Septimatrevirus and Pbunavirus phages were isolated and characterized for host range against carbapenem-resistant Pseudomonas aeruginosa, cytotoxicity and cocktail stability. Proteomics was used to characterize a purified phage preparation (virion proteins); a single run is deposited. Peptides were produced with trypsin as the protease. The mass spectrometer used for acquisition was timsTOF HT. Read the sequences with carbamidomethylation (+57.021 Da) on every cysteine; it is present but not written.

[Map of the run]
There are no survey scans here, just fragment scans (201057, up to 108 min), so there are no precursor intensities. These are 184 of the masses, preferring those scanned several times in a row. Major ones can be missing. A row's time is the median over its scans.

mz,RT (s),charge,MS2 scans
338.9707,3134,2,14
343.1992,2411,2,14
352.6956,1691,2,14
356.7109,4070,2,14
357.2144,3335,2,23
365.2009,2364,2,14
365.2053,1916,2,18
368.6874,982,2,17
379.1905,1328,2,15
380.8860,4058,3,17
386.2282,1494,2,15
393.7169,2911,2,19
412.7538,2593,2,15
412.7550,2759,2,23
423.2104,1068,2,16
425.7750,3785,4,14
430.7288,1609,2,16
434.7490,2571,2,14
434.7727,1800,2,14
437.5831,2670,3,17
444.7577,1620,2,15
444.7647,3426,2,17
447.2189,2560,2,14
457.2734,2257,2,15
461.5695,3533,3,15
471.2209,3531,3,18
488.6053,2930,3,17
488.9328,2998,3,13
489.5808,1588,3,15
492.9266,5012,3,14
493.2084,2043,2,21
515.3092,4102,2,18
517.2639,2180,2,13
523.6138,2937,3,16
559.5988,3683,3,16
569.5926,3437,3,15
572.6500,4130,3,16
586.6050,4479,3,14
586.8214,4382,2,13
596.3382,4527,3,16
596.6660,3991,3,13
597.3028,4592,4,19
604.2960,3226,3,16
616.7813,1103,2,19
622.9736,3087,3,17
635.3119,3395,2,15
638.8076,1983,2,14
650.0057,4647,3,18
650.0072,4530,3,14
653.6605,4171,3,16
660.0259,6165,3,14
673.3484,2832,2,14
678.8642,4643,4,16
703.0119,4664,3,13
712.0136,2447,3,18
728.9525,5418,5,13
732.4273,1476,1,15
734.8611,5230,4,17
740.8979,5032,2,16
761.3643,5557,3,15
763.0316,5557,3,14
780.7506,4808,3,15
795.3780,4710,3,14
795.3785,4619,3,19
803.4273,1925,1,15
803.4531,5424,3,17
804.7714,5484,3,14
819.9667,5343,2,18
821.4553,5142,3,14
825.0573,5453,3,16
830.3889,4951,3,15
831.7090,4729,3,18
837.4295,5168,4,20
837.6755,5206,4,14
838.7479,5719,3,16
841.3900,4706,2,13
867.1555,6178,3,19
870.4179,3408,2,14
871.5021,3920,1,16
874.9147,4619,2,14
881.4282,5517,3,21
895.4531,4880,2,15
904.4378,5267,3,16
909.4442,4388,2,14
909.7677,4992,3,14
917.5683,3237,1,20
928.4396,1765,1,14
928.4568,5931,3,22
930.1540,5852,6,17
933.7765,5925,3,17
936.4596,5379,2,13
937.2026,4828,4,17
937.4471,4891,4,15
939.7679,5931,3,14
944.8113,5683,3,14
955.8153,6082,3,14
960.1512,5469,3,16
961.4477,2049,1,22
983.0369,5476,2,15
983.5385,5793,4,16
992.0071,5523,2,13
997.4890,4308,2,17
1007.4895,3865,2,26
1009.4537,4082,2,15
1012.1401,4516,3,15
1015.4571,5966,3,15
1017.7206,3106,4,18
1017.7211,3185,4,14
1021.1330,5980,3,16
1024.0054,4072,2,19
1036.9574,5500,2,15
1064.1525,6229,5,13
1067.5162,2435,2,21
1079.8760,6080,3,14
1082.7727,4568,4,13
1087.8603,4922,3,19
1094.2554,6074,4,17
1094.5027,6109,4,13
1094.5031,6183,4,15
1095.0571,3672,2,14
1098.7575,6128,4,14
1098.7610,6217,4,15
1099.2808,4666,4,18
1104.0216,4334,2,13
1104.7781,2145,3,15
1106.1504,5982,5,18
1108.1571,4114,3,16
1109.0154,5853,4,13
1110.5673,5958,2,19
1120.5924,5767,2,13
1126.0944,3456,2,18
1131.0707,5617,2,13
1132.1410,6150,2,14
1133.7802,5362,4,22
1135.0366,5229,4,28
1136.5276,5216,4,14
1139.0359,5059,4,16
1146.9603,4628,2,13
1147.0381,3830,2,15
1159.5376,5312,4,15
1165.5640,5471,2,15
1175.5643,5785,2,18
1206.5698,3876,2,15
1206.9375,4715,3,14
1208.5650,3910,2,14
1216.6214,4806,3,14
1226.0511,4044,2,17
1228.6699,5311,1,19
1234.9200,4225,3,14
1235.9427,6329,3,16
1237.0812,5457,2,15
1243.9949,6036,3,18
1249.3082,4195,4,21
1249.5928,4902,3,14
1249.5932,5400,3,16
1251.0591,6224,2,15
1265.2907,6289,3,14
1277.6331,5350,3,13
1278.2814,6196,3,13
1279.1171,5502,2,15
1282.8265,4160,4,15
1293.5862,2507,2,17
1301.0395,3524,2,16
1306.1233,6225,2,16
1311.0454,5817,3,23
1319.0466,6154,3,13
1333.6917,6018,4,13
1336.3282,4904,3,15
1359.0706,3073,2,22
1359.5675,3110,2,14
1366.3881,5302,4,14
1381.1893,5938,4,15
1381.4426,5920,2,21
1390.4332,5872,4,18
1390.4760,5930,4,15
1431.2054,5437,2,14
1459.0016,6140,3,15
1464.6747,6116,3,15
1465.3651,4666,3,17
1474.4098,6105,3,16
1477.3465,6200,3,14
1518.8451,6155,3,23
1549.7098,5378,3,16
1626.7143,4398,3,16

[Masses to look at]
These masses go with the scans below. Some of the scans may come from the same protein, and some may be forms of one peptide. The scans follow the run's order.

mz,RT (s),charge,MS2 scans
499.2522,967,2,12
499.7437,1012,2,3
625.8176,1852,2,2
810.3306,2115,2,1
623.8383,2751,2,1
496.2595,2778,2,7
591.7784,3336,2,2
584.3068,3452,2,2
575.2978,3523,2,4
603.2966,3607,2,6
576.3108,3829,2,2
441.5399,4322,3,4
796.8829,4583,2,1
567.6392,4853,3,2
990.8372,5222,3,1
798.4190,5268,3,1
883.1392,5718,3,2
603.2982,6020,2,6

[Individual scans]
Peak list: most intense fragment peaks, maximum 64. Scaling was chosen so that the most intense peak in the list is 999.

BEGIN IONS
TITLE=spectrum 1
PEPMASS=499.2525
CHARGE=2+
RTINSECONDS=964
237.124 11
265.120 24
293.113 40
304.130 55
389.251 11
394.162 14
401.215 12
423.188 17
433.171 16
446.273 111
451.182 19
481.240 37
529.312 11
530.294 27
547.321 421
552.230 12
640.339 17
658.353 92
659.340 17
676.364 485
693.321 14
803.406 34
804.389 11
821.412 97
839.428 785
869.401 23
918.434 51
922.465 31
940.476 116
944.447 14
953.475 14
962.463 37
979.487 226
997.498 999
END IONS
Best hit: GTYETGNKK
Certainty: high, 99%
Could also be: none in contention
Assignments: 389.251 -> y3 | 446.273 -> y4 | 547.321 -> y5 | 676.364 -> y6 | 839.428 -> y7 | 940.476 -> y8 | 451.182 -> b4 | 552.230 -> b5 | 529.312 -> y5-H2O | 530.294 -> y5-NH3 | 658.353 -> y6-H2O | 659.340 -> y6-NH3 | 821.412 -> y7-H2O | 922.465 -> y8-H2O | 304.130 -> b3-H2O | 433.171 -> b4-H2O | 423.188 -> a4 | 997.498 -> parent | 237.124 -> int(TY-CO) | 265.120 -> int(TY) | 293.113 -> int(YE) | 394.162 -> int(TYE) | 401.215 -> int(TGNK)

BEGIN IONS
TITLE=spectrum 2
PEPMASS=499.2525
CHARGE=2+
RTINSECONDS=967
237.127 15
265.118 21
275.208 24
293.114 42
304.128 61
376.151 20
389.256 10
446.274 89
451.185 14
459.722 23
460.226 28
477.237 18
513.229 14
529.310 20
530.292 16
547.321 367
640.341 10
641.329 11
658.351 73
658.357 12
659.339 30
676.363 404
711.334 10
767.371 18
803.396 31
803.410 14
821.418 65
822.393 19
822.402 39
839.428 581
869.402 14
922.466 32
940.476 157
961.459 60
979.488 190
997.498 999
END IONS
The same precursor as scan 1 and at about the same time. The peaks in common include scan 1's b4, y3, y4, y5, y6, y7 and y8.
Best hit: GTYETGNKK
Certainty: high, 99%
Could also be: none in contention
Assignments: 275.208 -> y2 | 389.256 -> y3 | 446.274 -> y4 | 547.321 -> y5 | 676.363 -> y6 | 839.428 -> y7 | 940.476 -> y8 | 451.185 -> b4 | 529.310 -> y5-H2O | 530.292 -> y5-NH3 | 658.351 -> y6-H2O | 659.339 -> y6-NH3 | 821.418 -> y7-H2O | 822.402 -> y7-NH3 | 922.466 -> y8-H2O | 304.128 -> b3-H2O | 997.498 -> parent | 265.118 -> int(TY) | 293.114 -> int(YE)

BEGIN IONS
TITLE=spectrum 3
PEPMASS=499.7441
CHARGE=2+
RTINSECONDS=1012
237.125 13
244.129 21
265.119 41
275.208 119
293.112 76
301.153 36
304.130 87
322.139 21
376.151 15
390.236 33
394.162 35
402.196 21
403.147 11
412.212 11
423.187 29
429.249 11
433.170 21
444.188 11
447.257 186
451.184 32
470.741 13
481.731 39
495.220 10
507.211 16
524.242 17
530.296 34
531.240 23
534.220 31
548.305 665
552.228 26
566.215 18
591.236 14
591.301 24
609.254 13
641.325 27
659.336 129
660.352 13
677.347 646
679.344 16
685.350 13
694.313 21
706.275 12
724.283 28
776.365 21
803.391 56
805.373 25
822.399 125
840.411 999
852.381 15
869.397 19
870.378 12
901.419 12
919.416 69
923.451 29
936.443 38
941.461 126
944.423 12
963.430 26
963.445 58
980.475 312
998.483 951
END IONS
Relative to scan 1, the neutral mass is about 0.98 Da heavier. Recurring here: that scan's b4 and b5. Moved by the same mass: scan 1's y3 to 390.236, y4 to 447.257, y5 to 548.305, y6 to 677.347, y7 to 840.411.
Best hit: GTYETGN[+0.9840]KK
Certainty: high, 99%
Could also be: none in contention
Assignments: 275.208 -> y2 | 390.236 -> y3 | 447.257 -> y4 | 548.305 -> y5 | 677.347 -> y6 | 840.411 -> y7 | 941.461 -> y8 | 322.139 -> b3 | 451.184 -> b4 | 552.228 -> b5 | 609.254 -> b6 | 724.283 -> b7 | 852.381 -> b8 | 429.249 -> y4-H2O | 530.296 -> y5-H2O | 659.336 -> y6-H2O | 822.399 -> y7-H2O | 923.451 -> y8-H2O | 304.130 -> b3-H2O | 433.170 -> b4-H2O | 534.220 -> b5-H2O | 591.236 -> b6-H2O | 706.275 -> b7-H2O | 423.187 -> a4 | 998.483 -> parent | 237.125 -> int(TY-CO) | 244.129 -> int(N[+0.9840]K) | 265.119 -> int(TY) | 293.112 -> int(YE) | 301.153 -> int(GN[+0.9840]K) | 376.151 -> int(TYE-H2O) | 394.162 -> int(TYE) | 402.196 -> int(TGN[+0.9840]K) | 403.147 -> int(ETGN[+0.9840])

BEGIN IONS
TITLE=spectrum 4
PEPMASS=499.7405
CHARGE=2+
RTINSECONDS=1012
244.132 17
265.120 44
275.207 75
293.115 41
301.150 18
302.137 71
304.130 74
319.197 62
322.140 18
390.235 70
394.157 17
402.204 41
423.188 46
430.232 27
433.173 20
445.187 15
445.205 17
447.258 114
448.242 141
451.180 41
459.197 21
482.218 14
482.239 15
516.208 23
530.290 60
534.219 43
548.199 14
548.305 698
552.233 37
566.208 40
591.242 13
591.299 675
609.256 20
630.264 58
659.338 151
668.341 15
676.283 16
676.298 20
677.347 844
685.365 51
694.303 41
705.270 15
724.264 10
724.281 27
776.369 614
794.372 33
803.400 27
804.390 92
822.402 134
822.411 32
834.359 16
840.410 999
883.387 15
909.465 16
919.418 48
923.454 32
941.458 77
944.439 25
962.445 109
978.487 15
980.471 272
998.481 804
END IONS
Same precursor as scan 3 and at about the same time. Shared peaks include that scan's b7, y2, y3, y4, y5, y6, y7 and y8.
Best hit: GTYETGN[+0.9840]KK
Certainty: fairly high, 90%
Could also be: none in contention
Assignments: 275.207 -> y2 | 390.235 -> y3 | 447.258 -> y4 | 548.305 -> y5 | 677.347 -> y6 | 840.410 -> y7 | 941.458 -> y8 | 322.140 -> b3 | 451.180 -> b4 | 552.233 -> b5 | 609.256 -> b6 | 724.281 -> b7 | 430.232 -> y4-NH3 | 530.290 -> y5-H2O | 659.338 -> y6-H2O | 822.402 -> y7-H2O | 923.454 -> y8-H2O | 304.130 -> b3-H2O | 433.173 -> b4-H2O | 534.219 -> b5-H2O | 591.242 -> b6-H2O | 834.359 -> b8-H2O | 423.188 -> a4 | 998.481 -> parent | 265.120 -> int(TY) | 293.115 -> int(YE) | 301.150 -> int(GN[+0.9840]K)

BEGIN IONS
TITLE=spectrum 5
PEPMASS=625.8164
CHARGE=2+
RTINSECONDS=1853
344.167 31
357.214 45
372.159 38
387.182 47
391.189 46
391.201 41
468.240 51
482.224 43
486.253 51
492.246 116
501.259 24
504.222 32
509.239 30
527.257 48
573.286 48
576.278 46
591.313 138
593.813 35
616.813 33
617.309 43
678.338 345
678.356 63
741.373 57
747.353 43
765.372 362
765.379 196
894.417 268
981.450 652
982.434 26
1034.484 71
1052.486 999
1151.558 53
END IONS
Best hit: VVASESSVTSER
Certainty: high, 99%
Could also be: none in contention
Assignments: 391.189 -> y3 | 492.246 -> y4 | 591.313 -> y5 | 678.338 -> y6 | 765.372 -> y7 | 894.417 -> y8 | 981.450 -> y9 | 1052.486 -> y10 | 1151.558 -> y11 | 576.278 -> y11^2 | 357.214 -> b4 | 486.253 -> b5 | 573.286 -> b6 | 747.353 -> y7-H2O | 482.224 -> y9-H2O^2 | 1034.484 -> y10-H2O | 468.240 -> b5-H2O | 741.373 -> b8-H2O | 616.813 -> parent-H2O^2 | 617.309 -> parent-NH3^2

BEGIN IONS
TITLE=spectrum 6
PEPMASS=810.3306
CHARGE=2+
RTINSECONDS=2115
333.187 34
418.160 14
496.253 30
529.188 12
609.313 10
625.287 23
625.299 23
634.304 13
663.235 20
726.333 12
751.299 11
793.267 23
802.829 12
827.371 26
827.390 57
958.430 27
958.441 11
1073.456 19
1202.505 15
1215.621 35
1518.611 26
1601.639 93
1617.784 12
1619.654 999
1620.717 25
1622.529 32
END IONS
Best hit: TGSGDEDMTTEYGTR
Certainty: high, 99%
Could also be: none in contention
Assignments: 333.187 -> y3 | 496.253 -> y4 | 625.299 -> y5 | 726.333 -> y6 | 827.390 -> y7 | 958.430 -> y8 | 1073.456 -> y9 | 1202.505 -> y10 | 1518.611 -> y14 | 418.160 -> b5 | 793.267 -> b8 | 751.299 -> y14-NH3^2 | 529.188 -> b6-H2O | 1619.654 -> parent

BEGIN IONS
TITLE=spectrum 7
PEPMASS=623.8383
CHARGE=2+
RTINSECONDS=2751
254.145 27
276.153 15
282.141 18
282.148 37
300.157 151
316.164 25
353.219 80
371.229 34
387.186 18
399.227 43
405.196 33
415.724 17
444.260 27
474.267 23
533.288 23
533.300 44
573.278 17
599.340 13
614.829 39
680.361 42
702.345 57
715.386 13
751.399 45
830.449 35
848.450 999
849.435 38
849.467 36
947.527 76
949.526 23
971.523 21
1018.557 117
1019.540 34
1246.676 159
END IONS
Best hit: EVAVPAFKEEK
Certainty: high, 99%
Could also be: none in contention
Assignments: 276.153 -> y2 | 405.196 -> y3 | 533.288 -> y4 | 680.361 -> y5 | 751.399 -> y6 | 848.450 -> y7 | 947.527 -> y8 | 474.267 -> y8^2 | 1018.557 -> y9 | 300.157 -> b3 | 399.227 -> b4 | 971.523 -> b9 | 387.186 -> y3-H2O | 830.449 -> y7-H2O | 415.724 -> y7-H2O^2 | 282.148 -> b3-H2O | 371.229 -> a4 | 614.829 -> parent-H2O^2 | 1246.676 -> parent | 316.164 -> int(PAF) | 444.260 -> int(PAFK) | 702.345 -> int(PAFKEE)

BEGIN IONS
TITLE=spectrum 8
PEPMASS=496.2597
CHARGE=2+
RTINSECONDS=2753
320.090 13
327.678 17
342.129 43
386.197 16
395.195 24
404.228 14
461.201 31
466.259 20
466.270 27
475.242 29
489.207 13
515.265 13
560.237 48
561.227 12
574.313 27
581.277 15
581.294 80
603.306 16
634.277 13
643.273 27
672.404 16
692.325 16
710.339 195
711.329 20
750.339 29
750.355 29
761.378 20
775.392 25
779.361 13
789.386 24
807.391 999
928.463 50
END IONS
Best hit: AIPEDFATK
Certainty: high, 99%
Could also be: none in contention
Assignments: 466.270 -> y4 | 581.294 -> y5 | 710.339 -> y6 | 807.391 -> y7 | 692.325 -> y6-H2O | 789.386 -> y7-H2O | 395.195 -> y7-H2O^2 | 342.129 -> int(PED) | 560.237 -> int(PEDFA)

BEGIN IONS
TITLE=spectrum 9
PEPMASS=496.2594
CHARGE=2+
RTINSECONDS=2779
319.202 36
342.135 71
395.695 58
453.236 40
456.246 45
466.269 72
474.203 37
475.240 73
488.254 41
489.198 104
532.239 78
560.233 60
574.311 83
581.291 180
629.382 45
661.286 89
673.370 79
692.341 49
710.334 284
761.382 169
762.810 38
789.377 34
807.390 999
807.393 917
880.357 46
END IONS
The same precursor as scan 8 and at about the same time. The peaks in common include scan 8's y4, y5, y6 and y7.
Best hit: AIPEDFATK
Certainty: high, 99%
Could also be: none in contention
Assignments: 319.202 -> y3 | 466.269 -> y4 | 581.291 -> y5 | 710.334 -> y6 | 807.390 -> y7 | 789.377 -> y7-H2O | 489.198 -> int(PEDF) | 560.233 -> int(PEDFA) | 661.286 -> int(PEDFAT)

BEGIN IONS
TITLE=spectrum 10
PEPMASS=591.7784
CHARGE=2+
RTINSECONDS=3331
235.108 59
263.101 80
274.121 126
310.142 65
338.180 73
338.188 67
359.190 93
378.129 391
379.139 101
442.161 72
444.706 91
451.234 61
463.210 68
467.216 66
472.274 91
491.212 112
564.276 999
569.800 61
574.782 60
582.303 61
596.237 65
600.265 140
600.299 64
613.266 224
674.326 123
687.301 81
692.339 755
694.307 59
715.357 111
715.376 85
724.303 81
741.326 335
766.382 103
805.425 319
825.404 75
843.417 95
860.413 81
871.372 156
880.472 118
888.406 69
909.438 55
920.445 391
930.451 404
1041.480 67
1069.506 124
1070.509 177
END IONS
Best hit: DFDIQPEYR
Certainty: high, 99%
Could also be: none in contention
Assignments: 338.180 -> y2 | 467.216 -> y3 | 564.276 -> y4 | 692.339 -> y5 | 805.425 -> y6 | 920.445 -> y7 | 263.101 -> b2 | 378.129 -> b3 | 491.212 -> b4 | 674.326 -> y5-H2O | 235.108 -> a2

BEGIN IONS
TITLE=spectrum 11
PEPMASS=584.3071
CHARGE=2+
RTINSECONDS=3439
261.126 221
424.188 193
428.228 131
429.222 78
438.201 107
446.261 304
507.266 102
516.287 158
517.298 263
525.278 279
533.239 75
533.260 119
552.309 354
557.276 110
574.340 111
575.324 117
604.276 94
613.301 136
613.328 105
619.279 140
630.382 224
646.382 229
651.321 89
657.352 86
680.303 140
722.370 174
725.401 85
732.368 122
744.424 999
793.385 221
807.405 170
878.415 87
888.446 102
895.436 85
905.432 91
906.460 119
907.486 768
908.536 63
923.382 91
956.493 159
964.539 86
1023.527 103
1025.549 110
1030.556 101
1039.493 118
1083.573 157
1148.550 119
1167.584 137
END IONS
Best hit: M[+15.9949]LYNLALEGK
Certainty: high, 99%
Could also be: none in contention
Assignments: 446.261 -> y4 | 517.298 -> y5 | 630.382 -> y6 | 744.424 -> y7 | 907.486 -> y8 | 261.126 -> b2 | 424.188 -> b3 | 651.321 -> b5 | 552.309 -> parent-CH4SO^2

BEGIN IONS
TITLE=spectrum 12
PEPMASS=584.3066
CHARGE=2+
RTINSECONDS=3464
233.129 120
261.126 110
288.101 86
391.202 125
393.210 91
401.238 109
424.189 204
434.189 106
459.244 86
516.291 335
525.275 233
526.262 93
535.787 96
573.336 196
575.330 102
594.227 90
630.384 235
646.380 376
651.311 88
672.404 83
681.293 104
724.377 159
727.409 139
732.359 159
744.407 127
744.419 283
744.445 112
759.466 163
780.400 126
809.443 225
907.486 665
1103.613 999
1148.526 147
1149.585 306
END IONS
Same precursor as scan 11 and at about the same time. Recurring here: scan 11's b2, b3, b5, y6, y7 and y8.
Best hit: M[+15.9949]LYNLALEGK
Certainty: fairly high, 90%
Could also be: none in contention
Assignments: 630.384 -> y6 | 744.419 -> y7 | 907.486 -> y8 | 261.126 -> b2 | 424.189 -> b3 | 651.311 -> b5 | 727.409 -> y7-NH3 | 233.129 -> a2

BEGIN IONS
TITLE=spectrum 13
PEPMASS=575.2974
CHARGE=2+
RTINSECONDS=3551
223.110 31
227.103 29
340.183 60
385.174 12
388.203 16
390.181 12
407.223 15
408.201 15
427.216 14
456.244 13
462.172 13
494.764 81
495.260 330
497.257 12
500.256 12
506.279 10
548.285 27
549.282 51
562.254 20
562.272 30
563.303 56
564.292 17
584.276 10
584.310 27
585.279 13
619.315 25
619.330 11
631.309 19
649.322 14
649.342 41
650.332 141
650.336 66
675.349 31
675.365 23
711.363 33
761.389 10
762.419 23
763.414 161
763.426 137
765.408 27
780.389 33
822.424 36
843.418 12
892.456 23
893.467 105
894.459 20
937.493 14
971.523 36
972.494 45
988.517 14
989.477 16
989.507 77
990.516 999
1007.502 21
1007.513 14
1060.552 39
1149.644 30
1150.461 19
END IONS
Best hit: AAGGAFISNWR
Certainty: fairly high, 85%
Could also be: none in contention
Assignments: 562.272 -> y4 | 675.365 -> y5 | 822.424 -> y6 | 893.467 -> y7 | 1007.502 -> y9 | 675.349 -> b8 | 989.507 -> y9-H2O | 495.260 -> y9-H2O^2 | 1060.552 -> y10-H2O

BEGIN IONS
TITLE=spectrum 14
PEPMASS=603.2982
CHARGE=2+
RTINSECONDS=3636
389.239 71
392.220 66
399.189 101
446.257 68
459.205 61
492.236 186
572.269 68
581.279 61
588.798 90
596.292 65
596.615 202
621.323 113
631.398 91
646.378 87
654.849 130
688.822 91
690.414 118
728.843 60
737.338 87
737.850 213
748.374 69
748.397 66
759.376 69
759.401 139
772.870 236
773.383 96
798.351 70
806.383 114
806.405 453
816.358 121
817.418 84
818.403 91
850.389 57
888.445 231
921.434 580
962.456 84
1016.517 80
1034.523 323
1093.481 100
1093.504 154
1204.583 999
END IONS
Best hit: none found

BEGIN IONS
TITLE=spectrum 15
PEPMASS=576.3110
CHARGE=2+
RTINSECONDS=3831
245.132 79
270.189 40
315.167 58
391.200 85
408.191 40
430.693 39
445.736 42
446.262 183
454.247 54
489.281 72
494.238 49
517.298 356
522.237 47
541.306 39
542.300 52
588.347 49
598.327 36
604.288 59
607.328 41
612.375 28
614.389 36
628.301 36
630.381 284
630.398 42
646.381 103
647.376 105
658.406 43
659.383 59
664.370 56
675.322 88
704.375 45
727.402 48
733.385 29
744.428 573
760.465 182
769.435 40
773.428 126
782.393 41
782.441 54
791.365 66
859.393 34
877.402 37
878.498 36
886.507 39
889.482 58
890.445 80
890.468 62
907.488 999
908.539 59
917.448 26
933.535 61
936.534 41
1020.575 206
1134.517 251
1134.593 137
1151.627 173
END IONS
Against scan 12, this peptide measures about 15.99 Da lighter. Shared peaks include scan 12's y6, y7 and y8. Shifted by that mass: that scan's b2 to 245.132, b3 to 408.191.
Best hit: MLYNLALEGK
Certainty: high, 99%
Could also be: none in contention
Assignments: 446.262 -> y4 | 517.298 -> y5 | 630.381 -> y6 | 744.428 -> y7 | 907.488 -> y8 | 454.247 -> y8^2 | 1020.575 -> y9 | 245.132 -> b2 | 408.191 -> b3 | 522.237 -> b4 | 315.167 -> y3-H2O | 612.375 -> y6-H2O | 727.402 -> y7-NH3 | 889.482 -> y8-H2O | 890.468 -> y8-NH3 | 445.736 -> y8-NH3^2 | 391.200 -> int(LYN)

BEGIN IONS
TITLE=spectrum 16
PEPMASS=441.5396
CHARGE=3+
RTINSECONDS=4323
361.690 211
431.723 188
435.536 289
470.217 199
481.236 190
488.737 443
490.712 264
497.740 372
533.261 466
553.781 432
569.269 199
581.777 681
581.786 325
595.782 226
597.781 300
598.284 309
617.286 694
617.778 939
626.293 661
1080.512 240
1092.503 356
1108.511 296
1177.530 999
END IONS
Best hit: none found

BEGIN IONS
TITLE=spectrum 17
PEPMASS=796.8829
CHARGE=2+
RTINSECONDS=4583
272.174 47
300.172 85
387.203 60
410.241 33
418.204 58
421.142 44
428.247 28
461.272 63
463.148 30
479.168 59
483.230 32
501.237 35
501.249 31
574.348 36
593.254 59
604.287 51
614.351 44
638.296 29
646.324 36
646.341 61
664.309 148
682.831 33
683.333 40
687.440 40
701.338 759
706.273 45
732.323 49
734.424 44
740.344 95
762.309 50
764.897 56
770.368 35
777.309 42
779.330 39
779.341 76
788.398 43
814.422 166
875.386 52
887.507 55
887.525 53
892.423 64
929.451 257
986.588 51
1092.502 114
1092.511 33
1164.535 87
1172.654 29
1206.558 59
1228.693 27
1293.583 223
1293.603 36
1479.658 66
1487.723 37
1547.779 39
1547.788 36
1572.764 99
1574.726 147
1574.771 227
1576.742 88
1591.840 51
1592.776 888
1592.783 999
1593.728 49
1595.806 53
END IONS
Best hit: LWSNYDLPWQDR
Certainty: high, 99%
Could also be: none in contention
Assignments: 418.204 -> y3 | 604.287 -> y4 | 701.338 -> y5 | 814.422 -> y6 | 929.451 -> y7 | 1092.511 -> y8 | 1206.558 -> y9 | 1293.583 -> y10 | 1479.658 -> y11 | 740.344 -> y11^2 | 300.172 -> b2 | 387.203 -> b3 | 501.249 -> b4 | 664.309 -> b5 | 779.341 -> b6 | 892.423 -> b7 | 683.333 -> y5-H2O | 638.296 -> y10-H2O^2 | 483.230 -> b4-H2O | 762.309 -> b6-NH3 | 875.386 -> b7-NH3 | 272.174 -> a2

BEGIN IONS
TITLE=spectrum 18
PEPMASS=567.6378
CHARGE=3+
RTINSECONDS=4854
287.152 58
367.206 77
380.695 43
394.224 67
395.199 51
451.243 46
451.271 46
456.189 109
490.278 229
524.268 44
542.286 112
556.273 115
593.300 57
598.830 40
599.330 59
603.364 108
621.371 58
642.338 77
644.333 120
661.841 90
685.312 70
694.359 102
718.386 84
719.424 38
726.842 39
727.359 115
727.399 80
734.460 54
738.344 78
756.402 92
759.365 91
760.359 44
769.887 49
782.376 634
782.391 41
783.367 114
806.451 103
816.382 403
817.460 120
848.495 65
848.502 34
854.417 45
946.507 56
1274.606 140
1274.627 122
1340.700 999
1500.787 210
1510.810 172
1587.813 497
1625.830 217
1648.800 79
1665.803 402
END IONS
Best hit: LSILHGLNAPEFFDK
Certainty: high, 99%
Could also be: none in contention
Assignments: 556.273 -> y4 | 685.312 -> y5 | 782.376 -> y6 | 1274.606 -> y11 | 694.359 -> y12^2 | 1500.787 -> y13 | 1587.813 -> y14 | 621.371 -> b6 | 734.460 -> b7 | 848.502 -> b8 | 603.364 -> b6-H2O | 451.271 -> b9-H2O^2

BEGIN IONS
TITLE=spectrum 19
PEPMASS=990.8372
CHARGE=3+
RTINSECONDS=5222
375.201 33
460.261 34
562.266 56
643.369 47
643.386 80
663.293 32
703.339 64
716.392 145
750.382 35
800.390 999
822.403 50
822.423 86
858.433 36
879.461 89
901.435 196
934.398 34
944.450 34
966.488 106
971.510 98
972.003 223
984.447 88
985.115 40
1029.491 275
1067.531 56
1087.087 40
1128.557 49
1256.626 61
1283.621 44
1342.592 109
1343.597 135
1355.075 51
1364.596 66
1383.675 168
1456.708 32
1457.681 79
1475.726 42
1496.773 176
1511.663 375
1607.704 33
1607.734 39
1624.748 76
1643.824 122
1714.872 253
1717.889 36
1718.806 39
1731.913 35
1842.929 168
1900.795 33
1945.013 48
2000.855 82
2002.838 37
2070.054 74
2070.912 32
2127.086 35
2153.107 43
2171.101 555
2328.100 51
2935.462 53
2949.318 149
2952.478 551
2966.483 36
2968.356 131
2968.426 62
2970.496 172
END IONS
Best hit: IPTAFLPDEDQGVLFAQVQTPPGSSAER
Certainty: fairly high, 90%
Could also be: none in contention
Assignments: 375.201 -> y3 | 703.339 -> y7 | 800.390 -> y8 | 901.435 -> y9 | 1029.491 -> y10 | 1128.557 -> y11 | 1256.626 -> y12 | 2328.100 -> y22 | 643.386 -> b6 | 1383.675 -> b13 | 1496.773 -> b14 | 1643.824 -> b15 | 1714.872 -> b16 | 1842.929 -> b17 | 2070.054 -> b19 | 2171.101 -> b20 | 1456.708 -> y14-H2O | 1457.681 -> y14-NH3 | 966.488 -> b9-H2O | 2153.107 -> b20-H2O | 2970.496 -> parent
Probable second peptide in the scan: FVEWGANEM[+15.9949]GLNFICDTSYNDQVLK/3 at m/z 989.45, with 562.266 -> b4 | 716.392 -> y6 | 879.461 -> y7 | 1067.531 -> y9 | 1342.592 -> y11 | 1364.596 -> b12 | 1511.663 -> b13 | 1624.748 -> b14 | 2000.855 -> b17

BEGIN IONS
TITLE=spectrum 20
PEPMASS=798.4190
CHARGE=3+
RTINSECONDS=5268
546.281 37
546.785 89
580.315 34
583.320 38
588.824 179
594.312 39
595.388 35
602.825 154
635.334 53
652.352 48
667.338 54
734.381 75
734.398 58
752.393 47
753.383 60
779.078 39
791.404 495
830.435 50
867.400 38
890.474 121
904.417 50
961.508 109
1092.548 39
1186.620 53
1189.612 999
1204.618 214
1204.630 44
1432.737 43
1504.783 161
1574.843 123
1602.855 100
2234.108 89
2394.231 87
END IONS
Best hit: GFKPTQFLDGLPMAVGVYNNPK
Certainty: fairly high, 90%
Could also be: none in contention
Assignments: 734.381 -> y6 | 791.404 -> y7 | 890.474 -> y8 | 961.508 -> y9 | 1092.548 -> y10 | 546.785 -> y10^2 | 1189.612 -> y11 | 546.281 -> b10^2 | 1204.630 -> b11 | 602.825 -> b11^2 | 1432.737 -> b13 | 752.393 -> b14^2 | 1602.855 -> b15 | 830.435 -> b16^2 | 1186.620 -> b11-H2O | 594.312 -> b11-NH3^2 | 1574.843 -> a15

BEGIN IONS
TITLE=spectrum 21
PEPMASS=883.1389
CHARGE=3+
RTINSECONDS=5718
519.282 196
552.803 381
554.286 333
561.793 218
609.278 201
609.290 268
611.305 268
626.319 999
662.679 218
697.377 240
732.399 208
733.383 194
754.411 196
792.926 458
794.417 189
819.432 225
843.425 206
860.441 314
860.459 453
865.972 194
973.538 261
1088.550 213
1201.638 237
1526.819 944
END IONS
Best hit: QPATEVPLEVGPLDLDLQNVDSLGK
Certainty: fairly high, 90%
Could also be: none in contention
Assignments: 519.282 -> y5 | 732.399 -> y7 | 860.441 -> y8 | 973.538 -> y9 | 1088.550 -> y10 | 1201.638 -> y11 | 1526.819 -> y14 | 626.319 -> b6 | 843.425 -> y8-NH3 | 609.290 -> b6-NH3 | 819.432 -> b8-NH3 | 554.286 -> int(PLDLD)

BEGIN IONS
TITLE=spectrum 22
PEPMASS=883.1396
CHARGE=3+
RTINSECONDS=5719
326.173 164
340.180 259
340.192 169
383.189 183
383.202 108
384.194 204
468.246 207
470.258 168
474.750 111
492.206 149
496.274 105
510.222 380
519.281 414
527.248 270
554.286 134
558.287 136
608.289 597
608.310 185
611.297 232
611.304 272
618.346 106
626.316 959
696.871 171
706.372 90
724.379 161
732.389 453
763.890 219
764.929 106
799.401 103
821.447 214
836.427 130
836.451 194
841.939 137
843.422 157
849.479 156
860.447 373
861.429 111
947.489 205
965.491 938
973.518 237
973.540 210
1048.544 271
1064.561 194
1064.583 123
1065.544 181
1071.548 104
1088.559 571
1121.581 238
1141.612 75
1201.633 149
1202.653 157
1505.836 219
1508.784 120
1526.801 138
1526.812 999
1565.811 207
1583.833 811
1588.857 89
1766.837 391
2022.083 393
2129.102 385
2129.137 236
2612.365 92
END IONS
The same precursor as scan 21 and at about the same time. Recurring here: that scan's b6, y5, y7, y8, y9, y10, y11 and y14.
Best hit: QPATEVPLEVGPLDLDLQNVDSLGK
Certainty: high, 99%
Could also be: none in contention
Assignments: 519.281 -> y5 | 618.346 -> y6 | 732.389 -> y7 | 860.447 -> y8 | 973.540 -> y9 | 1088.559 -> y10 | 1201.633 -> y11 | 1526.801 -> y14 | 1583.833 -> y15 | 841.939 -> y16^2 | 2022.083 -> y19 | 527.248 -> b5 | 626.316 -> b6 | 836.451 -> b8 | 965.491 -> b9 | 1064.561 -> b10 | 1121.581 -> b11 | 2129.102 -> b20 | 843.422 -> y8-NH3 | 1071.548 -> y10-NH3 | 706.372 -> y13-H2O^2 | 1508.784 -> y14-H2O | 1565.811 -> y15-H2O | 1202.653 -> y23-H2O^2 | 510.222 -> b5-NH3 | 608.310 -> b6-H2O | 947.489 -> b9-H2O | 326.173 -> int(EVP) | 470.258 -> int(LDLQ) | 496.274 -> int(PLEVG) | 554.286 -> int(PLDLD)

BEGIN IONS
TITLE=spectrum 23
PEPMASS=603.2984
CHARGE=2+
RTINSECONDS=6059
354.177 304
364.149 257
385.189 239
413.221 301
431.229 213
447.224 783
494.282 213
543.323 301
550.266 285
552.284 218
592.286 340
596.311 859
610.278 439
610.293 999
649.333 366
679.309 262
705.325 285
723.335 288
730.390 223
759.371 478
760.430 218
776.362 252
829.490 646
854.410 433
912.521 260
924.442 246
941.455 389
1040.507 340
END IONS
Best hit: AFVEYPFSVF
Certainty: high, 99%
Could also be: none in contention
Assignments: 596.311 -> y5 | 759.371 -> y6 | 447.224 -> b4 | 610.293 -> b5 | 854.410 -> b7 | 941.455 -> b8 | 1040.507 -> b9 | 592.286 -> b5-H2O | 431.229 -> int(PFSV)

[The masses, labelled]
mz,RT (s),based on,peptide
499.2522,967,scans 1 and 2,GTYETGNKK
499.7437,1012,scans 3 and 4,GTYETGN[+0.9840]KK
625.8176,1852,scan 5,VVASESSVTSER
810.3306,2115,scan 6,TGSGDEDMTTEYGTR
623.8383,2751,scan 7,EVAVPAFKEEK
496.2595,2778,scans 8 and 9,AIPEDFATK
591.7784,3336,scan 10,DFDIQPEYR
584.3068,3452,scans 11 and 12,M[+15.9949]LYNLALEGK
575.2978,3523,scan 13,AAGGAFISNWR
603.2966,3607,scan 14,unlabelled
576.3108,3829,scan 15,MLYNLALEGK
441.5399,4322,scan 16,unlabelled
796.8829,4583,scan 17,LWSNYDLPWQDR
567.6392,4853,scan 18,LSILHGLNAPEFFDK
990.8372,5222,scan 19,IPTAFLPDEDQGVLFAQVQTPPGSSAER
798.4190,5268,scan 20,GFKPTQFLDGLPMAVGVYNNPK
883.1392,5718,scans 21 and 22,QPATEVPLEVGPLDLDLQNVDSLGK
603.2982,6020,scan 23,AFVEYPFSVF